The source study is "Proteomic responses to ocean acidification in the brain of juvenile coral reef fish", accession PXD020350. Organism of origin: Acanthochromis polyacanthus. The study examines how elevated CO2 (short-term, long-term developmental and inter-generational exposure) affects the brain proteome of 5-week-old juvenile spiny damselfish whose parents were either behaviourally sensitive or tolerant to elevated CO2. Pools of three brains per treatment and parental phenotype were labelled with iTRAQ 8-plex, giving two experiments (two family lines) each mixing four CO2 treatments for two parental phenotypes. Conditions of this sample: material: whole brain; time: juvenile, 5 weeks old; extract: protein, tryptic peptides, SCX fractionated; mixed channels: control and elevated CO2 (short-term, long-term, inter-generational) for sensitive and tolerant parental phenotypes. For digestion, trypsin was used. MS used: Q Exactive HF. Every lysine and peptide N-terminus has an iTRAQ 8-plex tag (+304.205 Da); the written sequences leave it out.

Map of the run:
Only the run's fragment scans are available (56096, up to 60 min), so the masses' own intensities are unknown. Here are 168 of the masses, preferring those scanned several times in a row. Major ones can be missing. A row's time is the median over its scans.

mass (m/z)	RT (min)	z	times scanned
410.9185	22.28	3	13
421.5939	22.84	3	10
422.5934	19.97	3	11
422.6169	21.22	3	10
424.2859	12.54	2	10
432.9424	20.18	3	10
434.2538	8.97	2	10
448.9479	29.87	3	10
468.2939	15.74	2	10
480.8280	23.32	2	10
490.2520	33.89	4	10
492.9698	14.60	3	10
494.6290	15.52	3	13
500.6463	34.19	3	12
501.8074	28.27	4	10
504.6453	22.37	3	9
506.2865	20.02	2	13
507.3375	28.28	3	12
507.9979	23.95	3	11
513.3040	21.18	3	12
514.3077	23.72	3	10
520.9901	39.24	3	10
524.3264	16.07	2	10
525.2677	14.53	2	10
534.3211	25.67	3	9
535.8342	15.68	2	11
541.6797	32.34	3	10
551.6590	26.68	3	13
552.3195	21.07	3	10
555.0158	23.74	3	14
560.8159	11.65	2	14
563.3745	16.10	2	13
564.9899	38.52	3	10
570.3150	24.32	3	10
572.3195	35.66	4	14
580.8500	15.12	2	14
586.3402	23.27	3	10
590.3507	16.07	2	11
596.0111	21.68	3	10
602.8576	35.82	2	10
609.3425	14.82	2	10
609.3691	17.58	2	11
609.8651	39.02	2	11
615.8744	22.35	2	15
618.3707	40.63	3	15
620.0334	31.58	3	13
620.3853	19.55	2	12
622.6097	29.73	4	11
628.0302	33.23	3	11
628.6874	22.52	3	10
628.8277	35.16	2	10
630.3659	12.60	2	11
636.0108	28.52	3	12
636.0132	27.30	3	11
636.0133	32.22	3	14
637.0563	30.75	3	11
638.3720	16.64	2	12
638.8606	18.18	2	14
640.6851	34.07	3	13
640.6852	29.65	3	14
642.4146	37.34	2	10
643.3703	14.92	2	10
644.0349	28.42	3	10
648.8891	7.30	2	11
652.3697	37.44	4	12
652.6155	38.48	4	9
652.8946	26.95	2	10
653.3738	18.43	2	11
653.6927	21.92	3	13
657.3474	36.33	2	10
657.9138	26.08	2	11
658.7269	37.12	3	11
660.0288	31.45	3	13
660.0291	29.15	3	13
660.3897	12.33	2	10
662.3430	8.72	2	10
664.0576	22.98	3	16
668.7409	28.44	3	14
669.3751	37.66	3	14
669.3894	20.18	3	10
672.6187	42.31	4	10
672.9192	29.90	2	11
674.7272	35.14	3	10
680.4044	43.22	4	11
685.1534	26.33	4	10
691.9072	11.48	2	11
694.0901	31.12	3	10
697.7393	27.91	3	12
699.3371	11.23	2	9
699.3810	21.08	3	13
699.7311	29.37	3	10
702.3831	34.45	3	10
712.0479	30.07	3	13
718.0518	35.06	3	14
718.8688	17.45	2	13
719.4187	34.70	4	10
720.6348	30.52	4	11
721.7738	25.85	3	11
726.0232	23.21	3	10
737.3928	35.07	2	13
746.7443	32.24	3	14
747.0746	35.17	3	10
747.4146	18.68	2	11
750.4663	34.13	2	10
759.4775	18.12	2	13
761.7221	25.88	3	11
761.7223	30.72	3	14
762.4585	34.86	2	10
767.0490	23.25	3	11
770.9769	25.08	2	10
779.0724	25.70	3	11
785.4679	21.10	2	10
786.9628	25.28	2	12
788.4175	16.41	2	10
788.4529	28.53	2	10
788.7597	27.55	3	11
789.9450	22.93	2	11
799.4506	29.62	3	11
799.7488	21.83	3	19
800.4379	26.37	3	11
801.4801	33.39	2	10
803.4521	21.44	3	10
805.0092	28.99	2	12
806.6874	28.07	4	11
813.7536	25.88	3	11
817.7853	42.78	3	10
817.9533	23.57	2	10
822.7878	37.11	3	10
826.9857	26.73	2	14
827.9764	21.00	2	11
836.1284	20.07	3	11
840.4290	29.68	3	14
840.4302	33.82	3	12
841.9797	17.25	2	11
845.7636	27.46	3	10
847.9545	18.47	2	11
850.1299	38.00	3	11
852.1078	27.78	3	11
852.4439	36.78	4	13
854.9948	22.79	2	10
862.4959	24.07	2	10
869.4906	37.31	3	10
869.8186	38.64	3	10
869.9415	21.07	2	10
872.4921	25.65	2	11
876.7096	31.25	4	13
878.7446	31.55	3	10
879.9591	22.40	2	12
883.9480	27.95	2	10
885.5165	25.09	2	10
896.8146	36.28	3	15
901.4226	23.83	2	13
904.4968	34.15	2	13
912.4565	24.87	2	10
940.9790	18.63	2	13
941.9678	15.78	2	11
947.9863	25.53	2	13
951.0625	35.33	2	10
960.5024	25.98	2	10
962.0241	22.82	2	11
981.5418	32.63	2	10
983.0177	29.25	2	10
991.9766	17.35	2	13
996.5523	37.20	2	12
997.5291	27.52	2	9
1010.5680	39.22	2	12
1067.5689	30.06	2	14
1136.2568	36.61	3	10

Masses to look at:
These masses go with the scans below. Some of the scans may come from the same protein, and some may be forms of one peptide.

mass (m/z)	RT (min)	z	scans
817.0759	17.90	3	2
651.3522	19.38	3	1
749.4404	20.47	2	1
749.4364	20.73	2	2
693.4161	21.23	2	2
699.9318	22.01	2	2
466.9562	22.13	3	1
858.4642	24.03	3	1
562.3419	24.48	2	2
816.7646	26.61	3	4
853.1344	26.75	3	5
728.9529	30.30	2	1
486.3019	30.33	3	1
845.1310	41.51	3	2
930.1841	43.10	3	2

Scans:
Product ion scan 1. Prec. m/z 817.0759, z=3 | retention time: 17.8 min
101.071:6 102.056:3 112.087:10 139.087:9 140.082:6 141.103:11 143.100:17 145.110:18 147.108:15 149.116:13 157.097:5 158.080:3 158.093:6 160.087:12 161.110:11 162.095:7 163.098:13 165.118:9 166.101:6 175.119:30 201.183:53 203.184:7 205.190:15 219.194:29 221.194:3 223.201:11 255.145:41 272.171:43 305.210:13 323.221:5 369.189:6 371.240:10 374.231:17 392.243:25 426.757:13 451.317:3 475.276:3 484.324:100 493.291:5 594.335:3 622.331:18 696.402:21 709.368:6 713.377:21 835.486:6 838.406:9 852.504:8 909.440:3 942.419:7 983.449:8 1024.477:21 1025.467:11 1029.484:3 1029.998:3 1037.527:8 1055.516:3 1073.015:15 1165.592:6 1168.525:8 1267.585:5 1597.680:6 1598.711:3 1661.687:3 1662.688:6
Peak identities: y(1) +R = 175.12, y(2) +P = 272.17, y(3) +V = 371.24, y(4) +L = 484.32, y(6) +PD = 696.40, y(7) +R = 852.50, y(7)²⁺ = 426.76, y(13)²⁺ = 713.38, y(19)²⁺ = 1029.48, b(1) +S = 392.24, b(2) +T = 493.29, b(3) +E = 622.33, b(4) +S = 709.37, b(5) +E = 838.41, b(6) +A = 909.44, b(7) +D = 1024.48, b(9) +SG = 1168.53, b(10) +V = 1267.59, b(16)²⁺ = 983.45, y(1)-NH3 = 158.09, y(2)-NH3 = 255.15, y(7)-NH3 = 835.49, y(9)-NH3 = 1037.53, y(10)-NH3 = 1165.59, b(2)-H2O = 475.28, a(3) = 594.34, internal GV = 157.10, internal DRP = 369.19, immonium Q = 101.07, immonium E = 102.06, immonium R-NH3 = 112.09, tag ion = 305.21
Rank 1: STESEADSGVQSDRPDLVPR
How sure: almost certain
From: Phosphatidylinositol-4-phosphate 5-kinase, type I, alpha, b (A0A3Q1FXD5)

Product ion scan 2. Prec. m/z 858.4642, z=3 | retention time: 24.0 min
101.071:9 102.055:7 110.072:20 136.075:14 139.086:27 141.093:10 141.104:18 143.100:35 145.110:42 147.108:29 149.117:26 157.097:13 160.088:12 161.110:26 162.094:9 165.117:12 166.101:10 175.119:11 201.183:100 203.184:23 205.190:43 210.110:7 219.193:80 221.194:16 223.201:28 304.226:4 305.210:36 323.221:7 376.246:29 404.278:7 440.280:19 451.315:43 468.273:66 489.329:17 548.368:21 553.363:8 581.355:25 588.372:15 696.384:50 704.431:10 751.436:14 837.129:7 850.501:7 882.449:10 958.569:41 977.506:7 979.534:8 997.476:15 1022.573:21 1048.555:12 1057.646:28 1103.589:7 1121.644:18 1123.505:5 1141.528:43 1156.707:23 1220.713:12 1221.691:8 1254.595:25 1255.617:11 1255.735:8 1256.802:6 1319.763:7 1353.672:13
Peak identities: y(1) +K = 451.32, y(2) +P = 548.37, y(6) = 1022.57, y(7) +V = 1121.64, y(8) +V = 1220.71, y(9) +V = 1319.76, b(1) +Y = 468.27, b(2) +L = 581.36, b(3) +D = 696.38, b(5) +GE = 882.45, b(6) +D = 997.48, b(8) +SG = 1141.53, b(9) +I = 1254.60, b(10) +V = 1353.67, y(6)-CH4SO = 958.57, y(8)-CH4SO = 1156.71, b(8)-H2O = 1123.51, a(1) = 440.28, a(2) = 553.36, prec-CH4SO³⁺ = 837.13, immonium E = 102.06, immonium Y = 136.08, tag ion = 305.21
Rank 1: YLDGEDSGIVVVGM[Oxidation]NRPK
How sure: almost certain
From: AU RNA binding protein/enoyl-CoA hydratase (A0A3Q1EFY0)

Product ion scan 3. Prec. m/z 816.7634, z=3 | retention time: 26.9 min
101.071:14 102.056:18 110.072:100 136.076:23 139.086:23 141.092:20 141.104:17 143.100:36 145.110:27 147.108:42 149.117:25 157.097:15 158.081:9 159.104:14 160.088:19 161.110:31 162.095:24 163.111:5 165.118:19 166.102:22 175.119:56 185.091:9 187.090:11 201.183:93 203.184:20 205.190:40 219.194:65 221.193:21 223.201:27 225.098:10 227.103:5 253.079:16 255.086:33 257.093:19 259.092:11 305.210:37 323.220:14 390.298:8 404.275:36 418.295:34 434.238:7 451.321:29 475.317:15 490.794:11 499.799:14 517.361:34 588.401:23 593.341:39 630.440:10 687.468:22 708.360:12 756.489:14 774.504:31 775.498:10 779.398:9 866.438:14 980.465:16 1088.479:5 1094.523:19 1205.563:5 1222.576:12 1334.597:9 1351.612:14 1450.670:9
Peak identities: y(1) +R = 175.12, y(5) = 593.34, y(6) +D = 708.36, y(7) +A = 779.40, y(8) +S = 866.44, y(9) +N = 980.47, y(10) +N = 1094.52, y(11) +Q = 1222.58, y(12) +E = 1351.61, y(13) +V = 1450.67, b(1) +L = 418.30, b(2) +G = 475.32, b(3) +L = 588.40, b(4) +V = 687.47, b(5) +S = 774.50, b(7)²⁺ +HS = 499.80, y(3)-NH3 = 434.24, y(11)-NH3 = 1205.56, y(12)-NH3 = 1334.60, b(5)-H2O = 756.49, b(7)-H2O²⁺ = 490.79, a(1) = 390.30, immonium Q = 101.07, immonium E = 102.06, immonium H = 110.07, immonium Y = 136.08, tag ion = 305.21
Rank 1: LGLVSHSVEQNNSADAAYLR
How sure: almost certain
From: AU RNA binding protein/enoyl-CoA hydratase (A0A3Q1EFY0)

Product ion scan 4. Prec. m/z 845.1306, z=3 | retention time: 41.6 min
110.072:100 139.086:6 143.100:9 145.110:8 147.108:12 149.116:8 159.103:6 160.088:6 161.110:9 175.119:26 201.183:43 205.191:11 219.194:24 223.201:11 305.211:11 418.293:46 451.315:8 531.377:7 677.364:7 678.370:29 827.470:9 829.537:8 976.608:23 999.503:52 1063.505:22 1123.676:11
Peak identities: y(1) +R = 175.12, y(9) = 1063.51, b(1) +L = 418.29, b(2) +L = 531.38, b(6) = 829.54, b(7) +F = 976.61, b(8) +F = 1123.68, y(9)-CH4SO = 999.50, immonium H = 110.07, tag ion = 305.21
Rank 1: LLGLAGFFPLHPM[Oxidation]TLTEAER
How sure: highly likely
From: Small ribosomal subunit protein bS16m (A0A3Q1EZ99)

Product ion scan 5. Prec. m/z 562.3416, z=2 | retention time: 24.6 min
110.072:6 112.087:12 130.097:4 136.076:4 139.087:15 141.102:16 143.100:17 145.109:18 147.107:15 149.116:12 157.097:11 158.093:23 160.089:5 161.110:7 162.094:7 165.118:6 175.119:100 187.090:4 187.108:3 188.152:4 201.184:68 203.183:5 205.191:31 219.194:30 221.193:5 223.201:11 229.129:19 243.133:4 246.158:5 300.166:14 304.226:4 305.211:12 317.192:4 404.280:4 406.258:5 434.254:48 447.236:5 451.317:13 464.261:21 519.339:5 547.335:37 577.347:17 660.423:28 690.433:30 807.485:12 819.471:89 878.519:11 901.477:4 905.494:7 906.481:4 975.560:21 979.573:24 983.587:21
Peak identities: y(1) +R = 175.12, y(2) +A = 246.16, y(3) +A = 317.19, y(4) +F = 464.26, y(5) +I = 577.35, y(6) +L = 690.43, b(1) +E = 434.25, b(2) +L = 547.34, b(3) +I = 660.42, b(4) +F = 807.49, b(5) +A = 878.52, y(1)-NH3 = 158.09, y(2)-NH3 = 229.13, y(3)-NH3 = 300.17, y(4)-NH3 = 447.24, a(1) = 406.26, a(2) = 519.34, immonium R-NH3 = 112.09, tag ion = 305.21
Rank 1: ELIFAAR
How sure: almost certain
From: AU RNA binding protein/enoyl-CoA hydratase (A0A3Q1EFY0)

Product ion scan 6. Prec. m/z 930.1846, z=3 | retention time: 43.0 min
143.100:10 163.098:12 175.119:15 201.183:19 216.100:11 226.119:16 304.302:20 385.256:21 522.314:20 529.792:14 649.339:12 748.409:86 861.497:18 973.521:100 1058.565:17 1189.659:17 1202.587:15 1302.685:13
Peak identities: no ion series assigned
Rank 1: not identified

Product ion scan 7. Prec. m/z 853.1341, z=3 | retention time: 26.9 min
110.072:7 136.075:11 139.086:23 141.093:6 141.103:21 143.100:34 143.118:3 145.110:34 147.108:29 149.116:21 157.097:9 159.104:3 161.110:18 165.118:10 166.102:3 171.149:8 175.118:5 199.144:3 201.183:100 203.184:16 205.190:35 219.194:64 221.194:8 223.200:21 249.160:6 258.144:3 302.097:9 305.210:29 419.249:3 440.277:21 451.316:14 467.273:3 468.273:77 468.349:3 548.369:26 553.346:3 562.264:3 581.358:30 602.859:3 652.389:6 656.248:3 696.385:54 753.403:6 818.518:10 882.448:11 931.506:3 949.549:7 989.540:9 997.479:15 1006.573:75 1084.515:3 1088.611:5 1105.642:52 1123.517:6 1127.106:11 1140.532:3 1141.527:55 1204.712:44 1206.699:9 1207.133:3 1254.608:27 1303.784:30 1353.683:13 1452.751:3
Compared with scan 2, the neutral mass is about 15.99 Da lighter. Recurring here: scan 2's b(3), b(5), b(6), b(8), b(9), b(10), y(1) and y(2). Shifted by that mass: scan 2's y(6) to 1006.57, y(7) to 1105.64, y(8) to 1204.71, y(9) to 1303.78.
Peak identities: y(1) +K = 451.32, y(2) +P = 548.37, y(4) +NR = 818.52, y(5) +M = 949.55, y(6) +G = 1006.57, y(7) +V = 1105.64, y(8) +V = 1204.71, y(8)²⁺ = 602.86, y(9) +V = 1303.78, y(9)²⁺ = 652.39, y(15)²⁺ = 931.51, b(1) +Y = 468.27, b(2) +L = 581.36, b(3) +D = 696.39, b(4) +G = 753.40, b(5) +E = 882.45, b(6) +D = 997.48, b(7) +S = 1084.52, b(8) +G = 1141.53, b(9) +I = 1254.61, b(10) +V = 1353.68, b(11) +V = 1452.75, y(6)-NH3 = 989.54, y(7)-NH3 = 1088.61, b(8)-H2O = 1123.52, a(1) = 440.28, internal VG = 157.10, internal VV-CO = 171.15, internal VV = 199.14, internal SGI = 258.14, internal DGE = 302.10, immonium Y = 136.08, tag ion = 305.21
Rank 1: YLDGEDSGIVVVGMNRPK
How sure: almost certain
From: AU RNA binding protein/enoyl-CoA hydratase (A0A3Q1EFY0)

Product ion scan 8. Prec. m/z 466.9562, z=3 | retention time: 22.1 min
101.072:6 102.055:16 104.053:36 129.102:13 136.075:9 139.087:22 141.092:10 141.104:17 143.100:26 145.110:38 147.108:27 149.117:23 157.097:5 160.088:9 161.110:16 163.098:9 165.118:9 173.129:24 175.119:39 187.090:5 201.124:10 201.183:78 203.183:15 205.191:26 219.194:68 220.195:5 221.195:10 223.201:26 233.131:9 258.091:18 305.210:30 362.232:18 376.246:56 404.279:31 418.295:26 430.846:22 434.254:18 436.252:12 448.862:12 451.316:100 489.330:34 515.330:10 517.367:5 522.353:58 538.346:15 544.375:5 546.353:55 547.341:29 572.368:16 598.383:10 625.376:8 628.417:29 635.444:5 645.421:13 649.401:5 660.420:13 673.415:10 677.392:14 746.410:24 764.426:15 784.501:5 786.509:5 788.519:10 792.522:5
Peak identities: y(1) +K = 451.32, y(2) +A = 522.35, b(1) +A = 376.25, b(2) +I = 489.33, b(3) +G = 546.35, b(4) +M = 677.39, b(5) +S = 764.43, b(5)-H2O = 746.41, a(4) = 649.40, immonium M = 104.05, tag ion = 305.21
Rank 1: AIGMSLAK
How sure: almost certain
From: AU RNA binding protein/enoyl-CoA hydratase (A0A3Q1EFY0)

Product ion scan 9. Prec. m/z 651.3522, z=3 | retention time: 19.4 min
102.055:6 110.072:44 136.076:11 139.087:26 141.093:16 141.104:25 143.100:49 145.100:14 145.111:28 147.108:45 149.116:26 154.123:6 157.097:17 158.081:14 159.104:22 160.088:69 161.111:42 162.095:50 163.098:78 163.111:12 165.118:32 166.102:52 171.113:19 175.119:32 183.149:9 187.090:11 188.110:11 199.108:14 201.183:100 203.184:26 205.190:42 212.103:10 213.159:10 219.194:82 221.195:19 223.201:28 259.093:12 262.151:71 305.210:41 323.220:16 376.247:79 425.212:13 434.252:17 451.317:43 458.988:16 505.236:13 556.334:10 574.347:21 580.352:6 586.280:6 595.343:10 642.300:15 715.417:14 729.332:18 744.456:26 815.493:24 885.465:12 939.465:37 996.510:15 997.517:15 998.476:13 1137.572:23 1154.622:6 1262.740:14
Peak identities: y(1) +R = 175.12, y(2) +S = 262.15, y(5) +AGD = 505.24, y(6) +H = 642.30, y(7) +S = 729.33, y(9) +PL = 939.47, y(11) +PT = 1137.57, b(1) +A = 376.25, b(3) +PT = 574.35, b(5) +LG = 744.46, b(6) +A = 815.49, b(3)-H2O = 556.33, b(12)-H2O²⁺ = 715.42, immonium H = 110.07, tag ion = 305.21
Rank 1: APTLGAPTPLSHAGDSR
How sure: almost certain
From: Phosphatidylinositol-4-phosphate 5-kinase, type I, alpha, b (A0A3Q1FXD5)

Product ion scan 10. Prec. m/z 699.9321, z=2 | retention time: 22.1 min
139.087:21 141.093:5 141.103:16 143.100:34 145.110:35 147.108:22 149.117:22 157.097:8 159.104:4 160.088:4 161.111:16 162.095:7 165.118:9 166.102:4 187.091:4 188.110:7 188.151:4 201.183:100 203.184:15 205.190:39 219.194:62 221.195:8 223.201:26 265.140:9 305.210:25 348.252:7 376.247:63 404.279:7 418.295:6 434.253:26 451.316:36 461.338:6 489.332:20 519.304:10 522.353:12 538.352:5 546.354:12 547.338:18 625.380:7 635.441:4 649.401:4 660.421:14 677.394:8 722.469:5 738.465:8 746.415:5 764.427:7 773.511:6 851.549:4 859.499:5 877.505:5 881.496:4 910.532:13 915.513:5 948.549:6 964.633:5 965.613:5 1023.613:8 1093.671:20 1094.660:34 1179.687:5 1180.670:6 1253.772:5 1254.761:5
The same neutral mass as scan 8, at another charge and at about the same time. Recurring here: scan 8's b(1), b(2), b(3), b(4), b(5), y(1) and y(2).
Peak identities: y(1) +K = 451.32, y(2) +A = 522.35, y(3) +L = 635.44, y(4) +S = 722.47, y(6) +GM = 910.53, y(7) +I = 1023.61, b(1) +A = 376.25, b(2) +I = 489.33, b(3) +G = 546.35, b(4) +M = 677.39, b(5) +S = 764.43, b(6) +L = 877.51, b(7) +A = 948.55, b(5)-H2O = 746.42, b(6)-H2O = 859.50, a(1) = 348.25, a(2) = 461.34, a(4) = 649.40, tag ion = 305.21
Rank 1: AIGMSLAK
How sure: almost certain
From: AU RNA binding protein/enoyl-CoA hydratase (A0A3Q1EFY0)

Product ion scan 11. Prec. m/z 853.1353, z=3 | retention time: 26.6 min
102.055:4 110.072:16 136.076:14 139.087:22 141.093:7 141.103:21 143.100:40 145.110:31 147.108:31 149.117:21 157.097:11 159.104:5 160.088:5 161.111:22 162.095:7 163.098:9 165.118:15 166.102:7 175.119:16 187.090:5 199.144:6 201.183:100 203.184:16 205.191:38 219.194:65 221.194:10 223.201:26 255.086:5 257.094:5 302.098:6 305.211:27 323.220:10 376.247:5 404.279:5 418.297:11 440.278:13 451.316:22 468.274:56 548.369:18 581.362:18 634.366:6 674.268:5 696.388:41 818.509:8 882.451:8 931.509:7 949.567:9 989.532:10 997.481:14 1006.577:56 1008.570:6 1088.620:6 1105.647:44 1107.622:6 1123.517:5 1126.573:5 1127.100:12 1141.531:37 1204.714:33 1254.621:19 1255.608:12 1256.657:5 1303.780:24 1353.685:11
The same precursor as scan 7 and at about the same time. Recurring here: scan 7's y(1), y(2), y(4), y(6), y(7), y(8), y(9) and y(15)²⁺.
Peak identities: y(1) +K = 451.32, y(2) +P = 548.37, y(4) +NR = 818.51, y(6) +GM = 1006.58, y(7) +V = 1105.65, y(8) +V = 1204.71, y(9) +V = 1303.78, y(15)²⁺ = 931.51, b(1) +Y = 468.27, b(2) +L = 581.36, b(3) +D = 696.39, b(5) +GE = 882.45, b(6) +D = 997.48, b(8) +SG = 1141.53, b(9) +I = 1254.62, b(10) +V = 1353.69, y(7)-NH3 = 1088.62, b(8)-H2O = 1123.52, a(1) = 440.28, internal VG = 157.10, internal VV = 199.14, internal DGE = 302.10, immonium E = 102.06, immonium Y = 136.08, tag ion = 305.21
Rank 1: YLDGEDSGIVVVGMNRPK
How sure: almost certain
From: AU RNA binding protein/enoyl-CoA hydratase (A0A3Q1EFY0)

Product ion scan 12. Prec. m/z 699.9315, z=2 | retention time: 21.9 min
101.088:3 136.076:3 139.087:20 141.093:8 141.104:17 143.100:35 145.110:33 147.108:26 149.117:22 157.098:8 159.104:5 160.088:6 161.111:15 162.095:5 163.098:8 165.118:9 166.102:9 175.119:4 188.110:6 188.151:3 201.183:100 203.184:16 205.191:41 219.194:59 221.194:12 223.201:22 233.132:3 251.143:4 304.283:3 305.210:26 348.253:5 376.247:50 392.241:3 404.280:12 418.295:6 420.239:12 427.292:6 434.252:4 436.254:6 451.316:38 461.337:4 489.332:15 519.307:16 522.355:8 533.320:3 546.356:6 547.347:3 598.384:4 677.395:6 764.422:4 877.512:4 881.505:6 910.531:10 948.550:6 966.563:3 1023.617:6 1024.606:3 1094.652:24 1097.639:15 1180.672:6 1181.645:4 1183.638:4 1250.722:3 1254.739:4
Same precursor as scan 10 and at about the same time. The peaks in common include that scan's b(4), b(5), b(6), b(7), y(1), y(2), y(6) and y(7).
Peak identities: y(1) +K = 451.32, y(2) +A = 522.36, y(6) = 910.53, y(7) +I = 1023.62, b(1) +A = 376.25, b(2) +I = 489.33, b(3) +G = 546.36, b(4) +M = 677.40, b(5) +S = 764.42, b(6) +L = 877.51, b(7) +A = 948.55, a(1) = 348.25, a(2) = 461.34, tag ion = 305.21
Rank 1: AIGMSLAK
How sure: almost certain
From: AU RNA binding protein/enoyl-CoA hydratase (A0A3Q1EFY0)

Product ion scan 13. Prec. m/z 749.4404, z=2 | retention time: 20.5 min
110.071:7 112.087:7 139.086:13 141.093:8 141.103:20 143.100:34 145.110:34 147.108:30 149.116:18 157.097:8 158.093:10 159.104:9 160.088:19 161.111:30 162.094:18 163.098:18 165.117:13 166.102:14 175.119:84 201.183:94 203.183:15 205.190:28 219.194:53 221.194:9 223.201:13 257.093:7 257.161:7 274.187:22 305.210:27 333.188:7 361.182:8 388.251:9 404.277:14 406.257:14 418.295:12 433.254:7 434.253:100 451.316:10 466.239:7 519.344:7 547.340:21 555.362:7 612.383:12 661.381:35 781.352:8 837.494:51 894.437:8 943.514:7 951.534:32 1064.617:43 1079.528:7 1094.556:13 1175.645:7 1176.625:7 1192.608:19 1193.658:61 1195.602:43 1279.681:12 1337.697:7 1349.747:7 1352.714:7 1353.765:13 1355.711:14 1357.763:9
Peak identities: y(1) +R = 175.12, y(2) +V = 274.19, y(5) +PIA = 555.36, y(6) +G = 612.38, y(8) +PQ = 837.49, y(9) +N = 951.53, y(10) +I = 1064.62, b(1) +E = 434.25, b(2) +I = 547.34, b(3) +N = 661.38, b(6) +PQG = 943.51, y(1)-NH3 = 158.09, y(2)-NH3 = 257.16, a(1) = 406.26, a(2) = 519.34, immonium R-NH3 = 112.09, tag ion = 305.21
Rank 1: EINPQGPIAVR
How sure: almost certain
From: AU RNA binding protein/enoyl-CoA hydratase (A0A3Q1EFY0)

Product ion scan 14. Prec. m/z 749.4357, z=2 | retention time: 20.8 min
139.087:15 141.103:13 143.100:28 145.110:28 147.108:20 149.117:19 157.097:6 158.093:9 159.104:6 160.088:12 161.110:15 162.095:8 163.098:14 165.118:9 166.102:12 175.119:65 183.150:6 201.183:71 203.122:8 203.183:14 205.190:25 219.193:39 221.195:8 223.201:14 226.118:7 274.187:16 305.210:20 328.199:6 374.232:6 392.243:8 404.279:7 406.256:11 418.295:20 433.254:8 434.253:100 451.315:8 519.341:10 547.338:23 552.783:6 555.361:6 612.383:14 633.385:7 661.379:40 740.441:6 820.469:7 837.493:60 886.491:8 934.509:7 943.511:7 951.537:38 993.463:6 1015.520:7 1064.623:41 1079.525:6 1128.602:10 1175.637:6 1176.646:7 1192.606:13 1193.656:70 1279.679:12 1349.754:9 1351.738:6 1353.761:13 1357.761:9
Same precursor as scan 13 and at about the same time. The peaks in common include scan 13's b(6), y(1), y(2), y(5), y(6), y(8), y(9) and y(10).
Peak identities: y(1) +R = 175.12, y(2) +V = 274.19, y(5) +PIA = 555.36, y(6) +G = 612.38, y(7) +Q = 740.44, y(8) +P = 837.49, y(9) +N = 951.54, y(10) +I = 1064.62, b(1) +E = 434.25, b(2) +I = 547.34, b(3) +N = 661.38, b(5) +PQ = 886.49, b(6) +G = 943.51, y(1)-NH3 = 158.09, y(3)-NH3 = 328.20, y(8)-NH3 = 820.47, y(9)-NH3 = 934.51, a(1) = 406.26, a(2) = 519.34, a(3) = 633.39, internal PQ = 226.12, tag ion = 305.21
Rank 1: EINPQGPIAVR
How sure: almost certain
From: AU RNA binding protein/enoyl-CoA hydratase (A0A3Q1EFY0)

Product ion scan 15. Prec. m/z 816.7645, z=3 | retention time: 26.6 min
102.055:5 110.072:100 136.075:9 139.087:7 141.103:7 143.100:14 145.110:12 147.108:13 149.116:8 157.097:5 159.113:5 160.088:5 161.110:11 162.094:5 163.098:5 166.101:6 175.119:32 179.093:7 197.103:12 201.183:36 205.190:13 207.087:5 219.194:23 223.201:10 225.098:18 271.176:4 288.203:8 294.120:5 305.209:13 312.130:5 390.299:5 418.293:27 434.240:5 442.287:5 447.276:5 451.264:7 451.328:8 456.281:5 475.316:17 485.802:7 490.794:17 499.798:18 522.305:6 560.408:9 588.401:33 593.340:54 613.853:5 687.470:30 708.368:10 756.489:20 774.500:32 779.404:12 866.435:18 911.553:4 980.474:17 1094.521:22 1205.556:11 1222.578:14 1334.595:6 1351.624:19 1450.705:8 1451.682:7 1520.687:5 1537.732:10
Same precursor as scan 3 and at about the same time. The peaks in common include that scan's y(5), y(6), y(7), y(8), y(9), y(10), y(11) and y(12).
Peak identities: y(1) +R = 175.12, y(2) +L = 288.20, y(3) +Y = 451.26, y(4) +A = 522.31, y(5) +A = 593.34, y(6) +D = 708.37, y(7) +A = 779.40, y(8) +S = 866.44, y(9) +N = 980.47, y(10) +N = 1094.52, y(11) +Q = 1222.58, y(12) +E = 1351.62, y(13) +V = 1450.71, y(14) +S = 1537.73, b(1) +L = 418.29, b(2) +G = 475.32, b(3) +L = 588.40, b(4) +V = 687.47, b(5) +S = 774.50, b(6) +H = 911.55, b(6)²⁺ = 456.28, b(7)²⁺ +S = 499.80, b(9)²⁺ +VE = 613.85, y(2)-NH3 = 271.18, y(3)-NH3 = 434.24, y(11)-NH3 = 1205.56, y(12)-NH3 = 1334.60, y(14)-NH3 = 1520.69, b(5)-H2O = 756.49, b(6)-H2O²⁺ = 447.28, b(7)-H2O²⁺ = 490.79, a(1) = 390.30, a(3) = 560.41, internal SH-CO = 197.10, internal SH-H2O = 207.09, internal SH = 225.10, internal SHS-H2O = 294.12, internal SHS = 312.13, immonium E = 102.06, immonium H = 110.07, immonium Y = 136.08, tag ion = 305.21
Rank 1: LGLVSHSVEQNNSADAAYLR
How sure: almost certain
From: AU RNA binding protein/enoyl-CoA hydratase (A0A3Q1EFY0)

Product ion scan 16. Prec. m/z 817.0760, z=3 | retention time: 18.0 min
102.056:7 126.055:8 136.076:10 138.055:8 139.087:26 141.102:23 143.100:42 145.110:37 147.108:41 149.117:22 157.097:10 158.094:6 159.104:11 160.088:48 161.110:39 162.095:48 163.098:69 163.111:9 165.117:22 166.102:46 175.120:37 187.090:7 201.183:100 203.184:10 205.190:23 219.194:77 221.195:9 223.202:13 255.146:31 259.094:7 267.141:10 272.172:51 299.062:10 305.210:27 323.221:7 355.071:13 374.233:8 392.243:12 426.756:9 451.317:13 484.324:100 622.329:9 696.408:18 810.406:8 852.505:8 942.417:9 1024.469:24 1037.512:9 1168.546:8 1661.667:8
Same precursor as scan 1 and at about the same time. Recurring here: that scan's b(7), b(9), y(1), y(2), y(4), y(6), y(7) and y(7)²⁺.
Peak identities: y(1) +R = 175.12, y(2) +P = 272.17, y(4) +LV = 484.32, y(6) +PD = 696.41, y(7) +R = 852.51, y(7)²⁺ = 426.76, b(1) +S = 392.24, b(3) +TE = 622.33, b(7) = 1024.47, b(9) +SG = 1168.55, y(1)-NH3 = 158.09, y(2)-NH3 = 255.15, immonium E = 102.06, tag ion = 305.21
Rank 1: STESEADSGVQSDRPDLVPR
How sure: highly likely
From: Phosphatidylinositol-4-phosphate 5-kinase, type I, alpha, b (A0A3Q1FXD5)

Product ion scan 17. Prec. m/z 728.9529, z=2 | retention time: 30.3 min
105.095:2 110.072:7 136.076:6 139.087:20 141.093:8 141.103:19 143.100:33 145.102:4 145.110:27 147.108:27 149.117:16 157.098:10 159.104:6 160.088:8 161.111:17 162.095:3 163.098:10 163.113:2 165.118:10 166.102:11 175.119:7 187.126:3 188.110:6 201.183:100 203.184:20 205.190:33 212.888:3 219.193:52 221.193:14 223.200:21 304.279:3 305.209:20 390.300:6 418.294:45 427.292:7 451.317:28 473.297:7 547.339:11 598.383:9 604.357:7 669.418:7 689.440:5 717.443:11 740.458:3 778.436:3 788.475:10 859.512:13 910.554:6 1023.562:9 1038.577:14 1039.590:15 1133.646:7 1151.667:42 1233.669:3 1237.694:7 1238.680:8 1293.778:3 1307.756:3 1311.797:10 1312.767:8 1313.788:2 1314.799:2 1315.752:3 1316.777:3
Peak identities: y(1) +K = 451.32, y(2) +F = 598.38, y(3) +A = 669.42, y(4) +A = 740.46, y(6) +GL = 910.55, y(7) +E = 1039.59, b(1) +L = 418.29, b(2) +E = 547.34, b(3) +G = 604.36, b(4) +L = 717.44, b(5) +A = 788.48, b(6) +A = 859.51, a(1) = 390.30, a(4) = 689.44, tag ion = 305.21
Rank 1: LEGLAAFK
How sure: almost certain
From: AU RNA binding protein/enoyl-CoA hydratase (A0A3Q1EFY0)

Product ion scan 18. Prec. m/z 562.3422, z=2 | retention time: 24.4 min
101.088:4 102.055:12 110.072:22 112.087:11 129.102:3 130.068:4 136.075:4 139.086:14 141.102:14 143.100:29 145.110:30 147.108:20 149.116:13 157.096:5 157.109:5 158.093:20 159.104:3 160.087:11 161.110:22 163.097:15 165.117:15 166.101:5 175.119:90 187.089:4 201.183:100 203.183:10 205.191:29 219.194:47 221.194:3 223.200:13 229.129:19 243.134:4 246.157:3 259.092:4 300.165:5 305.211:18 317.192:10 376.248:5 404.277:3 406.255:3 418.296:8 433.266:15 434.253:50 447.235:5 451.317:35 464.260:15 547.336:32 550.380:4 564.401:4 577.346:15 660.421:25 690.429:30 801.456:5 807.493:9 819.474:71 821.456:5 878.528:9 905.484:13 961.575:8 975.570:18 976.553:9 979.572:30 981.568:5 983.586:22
The same precursor as scan 5 and at about the same time. Shared peaks include scan 5's b(4), b(5), y(1), y(2), y(3), y(4), y(5) and y(6).
Peak identities: y(1) +R = 175.12, y(2) +A = 246.16, y(3) +A = 317.19, y(4) +F = 464.26, y(5) +I = 577.35, y(6) +L = 690.43, b(1) +E = 434.25, b(2) +L = 547.34, b(3) +I = 660.42, b(4) +F = 807.49, b(5) +A = 878.53, y(1)-H2O = 157.11, y(1)-NH3 = 158.09, y(2)-NH3 = 229.13, y(3)-NH3 = 300.17, y(4)-NH3 = 447.24, a(1) = 406.26, immonium E = 102.06, immonium R-NH3 = 112.09, tag ion = 305.21
Rank 1: ELIFAAR
How sure: almost certain
From: AU RNA binding protein/enoyl-CoA hydratase (A0A3Q1EFY0)

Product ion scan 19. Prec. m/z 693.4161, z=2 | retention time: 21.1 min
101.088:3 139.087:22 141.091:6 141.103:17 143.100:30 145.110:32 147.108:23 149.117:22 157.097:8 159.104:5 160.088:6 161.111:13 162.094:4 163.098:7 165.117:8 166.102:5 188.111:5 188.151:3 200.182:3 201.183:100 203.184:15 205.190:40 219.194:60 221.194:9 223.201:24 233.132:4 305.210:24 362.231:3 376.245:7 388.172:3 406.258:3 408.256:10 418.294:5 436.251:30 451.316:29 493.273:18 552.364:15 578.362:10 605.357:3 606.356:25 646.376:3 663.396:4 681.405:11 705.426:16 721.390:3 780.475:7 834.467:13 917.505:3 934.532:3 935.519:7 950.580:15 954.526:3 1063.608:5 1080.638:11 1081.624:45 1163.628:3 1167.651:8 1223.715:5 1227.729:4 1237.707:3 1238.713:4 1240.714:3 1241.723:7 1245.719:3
Peak identities: y(1) +K = 451.32, y(2) +T = 552.36, y(3) +E = 681.41, y(4) +V = 780.48, y(6) +GL = 950.58, b(1) +M = 436.25, b(2) +G = 493.27, b(3) +L = 606.36, b(4) +V = 705.43, b(5) +E = 834.47, b(6) +T = 935.52, y(3)-H2O = 663.40, b(6)-H2O = 917.51, a(1) = 408.26, a(3) = 578.36, tag ion = 305.21
Rank 1: MGLVETK
How sure: almost certain
From: AU RNA binding protein/enoyl-CoA hydratase (A0A3Q1EFY0)

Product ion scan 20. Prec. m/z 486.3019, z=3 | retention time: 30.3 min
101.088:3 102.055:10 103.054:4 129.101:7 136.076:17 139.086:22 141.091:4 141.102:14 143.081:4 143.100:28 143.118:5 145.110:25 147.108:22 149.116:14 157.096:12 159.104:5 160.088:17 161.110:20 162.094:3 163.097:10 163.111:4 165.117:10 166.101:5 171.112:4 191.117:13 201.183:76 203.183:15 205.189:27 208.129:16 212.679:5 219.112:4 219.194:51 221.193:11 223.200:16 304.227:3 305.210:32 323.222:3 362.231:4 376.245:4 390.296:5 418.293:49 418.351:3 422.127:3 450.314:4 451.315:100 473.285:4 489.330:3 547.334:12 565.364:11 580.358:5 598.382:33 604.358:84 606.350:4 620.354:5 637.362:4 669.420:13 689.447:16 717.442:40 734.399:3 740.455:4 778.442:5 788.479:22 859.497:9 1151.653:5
The same neutral mass as scan 17, at another charge and at about the same time. The peaks in common include that scan's b(2), b(3), b(4), b(5), y(1), y(2), y(3) and y(4).
Peak identities: y(1) +K = 451.32, y(2) +F = 598.38, y(3) +A = 669.42, y(4) +A = 740.46, b(1) +L = 418.29, b(2) +E = 547.33, b(3) +G = 604.36, b(4) +L = 717.44, b(5) +A = 788.48, a(1) = 390.30, a(4) = 689.45, immonium E = 102.06, tag ion = 305.21
Rank 1: LEGLAAFK
How sure: almost certain
From: AU RNA binding protein/enoyl-CoA hydratase (A0A3Q1EFY0)

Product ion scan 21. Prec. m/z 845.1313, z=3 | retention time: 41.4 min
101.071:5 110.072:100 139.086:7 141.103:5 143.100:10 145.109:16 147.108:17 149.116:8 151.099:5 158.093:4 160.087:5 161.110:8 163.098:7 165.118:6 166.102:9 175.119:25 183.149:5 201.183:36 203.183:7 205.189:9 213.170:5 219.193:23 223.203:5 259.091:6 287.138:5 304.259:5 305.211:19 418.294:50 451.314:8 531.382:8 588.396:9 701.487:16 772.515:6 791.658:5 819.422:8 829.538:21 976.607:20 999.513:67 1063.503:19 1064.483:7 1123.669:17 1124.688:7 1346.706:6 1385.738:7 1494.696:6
Same precursor as scan 4 and at about the same time. Shared peaks include that scan's b(1), b(2), b(6), b(7), b(8), y(1) and y(9).
Peak identities: y(1) +R = 175.12, y(7) = 819.42, y(9) +PM[Oxidation] = 1063.50, b(1) +L = 418.29, b(2) +L = 531.38, b(3) +G = 588.40, b(4) +L = 701.49, b(5) +A = 772.52, b(6) +G = 829.54, b(7) +F = 976.61, b(8) +F = 1123.67, y(1)-NH3 = 158.09, y(2)-NH3 = 287.14, y(12)-CH4SO = 1346.71, immonium H = 110.07, tag ion = 305.21
Rank 1: LLGLAGFFPLHPM[Oxidation]TLTEAER
How sure: almost certain
From: Small ribosomal subunit protein bS16m (A0A3Q1EZ99)

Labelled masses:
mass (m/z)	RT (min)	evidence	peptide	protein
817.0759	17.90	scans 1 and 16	STESEADSGVQSDRPDLVPR	Phosphatidylinositol-4-phosphate 5-kinase, type I, alpha, b (A0A3Q1FXD5)
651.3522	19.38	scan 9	APTLGAPTPLSHAGDSR	Phosphatidylinositol-4-phosphate 5-kinase, type I, alpha, b (A0A3Q1FXD5)
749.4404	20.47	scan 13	EINPQGPIAVR	AU RNA binding protein/enoyl-CoA hydratase (A0A3Q1EFY0)
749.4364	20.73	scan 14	EINPQGPIAVR	AU RNA binding protein/enoyl-CoA hydratase (A0A3Q1EFY0)
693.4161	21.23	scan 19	MGLVETK	AU RNA binding protein/enoyl-CoA hydratase (A0A3Q1EFY0)
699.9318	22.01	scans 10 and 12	AIGMSLAK	AU RNA binding protein/enoyl-CoA hydratase (A0A3Q1EFY0)
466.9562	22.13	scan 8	AIGMSLAK	AU RNA binding protein/enoyl-CoA hydratase (A0A3Q1EFY0)
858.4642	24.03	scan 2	YLDGEDSGIVVVGM[Oxidation]NRPK	AU RNA binding protein/enoyl-CoA hydratase (A0A3Q1EFY0)
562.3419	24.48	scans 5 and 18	ELIFAAR	AU RNA binding protein/enoyl-CoA hydratase (A0A3Q1EFY0)
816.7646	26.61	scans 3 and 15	LGLVSHSVEQNNSADAAYLR	AU RNA binding protein/enoyl-CoA hydratase (A0A3Q1EFY0)
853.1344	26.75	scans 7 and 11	YLDGEDSGIVVVGMNRPK	AU RNA binding protein/enoyl-CoA hydratase (A0A3Q1EFY0)
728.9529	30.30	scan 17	LEGLAAFK	AU RNA binding protein/enoyl-CoA hydratase (A0A3Q1EFY0)
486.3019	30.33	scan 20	LEGLAAFK	AU RNA binding protein/enoyl-CoA hydratase (A0A3Q1EFY0)
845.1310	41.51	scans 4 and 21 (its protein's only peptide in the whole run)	LLGLAGFFPLHPM[Oxidation]TLTEAER	Small ribosomal subunit protein bS16m (A0A3Q1EZ99) (rests on one peptide)
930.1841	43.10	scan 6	unassigned	-

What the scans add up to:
- Scans 1, 9 and 16: 2 peptides of Phosphatidylinositol-4-phosphate 5-kinase, type I, alpha, b (A0A3Q1FXD5). These scans cover residues 436-452 and 461-480 of its 567 residues.
- Scans 2, 3, 5, 7, 8, 10, 11, 12, 13, 14, 15, 17, 18, 19 and 20: 7 peptides of AU RNA binding protein/enoyl-CoA hydratase (A0A3Q1EFY0). These scans cover residues 63-80, 187-193, 209-223, 233-252, 259-269 and 304-311 of its 321 residues.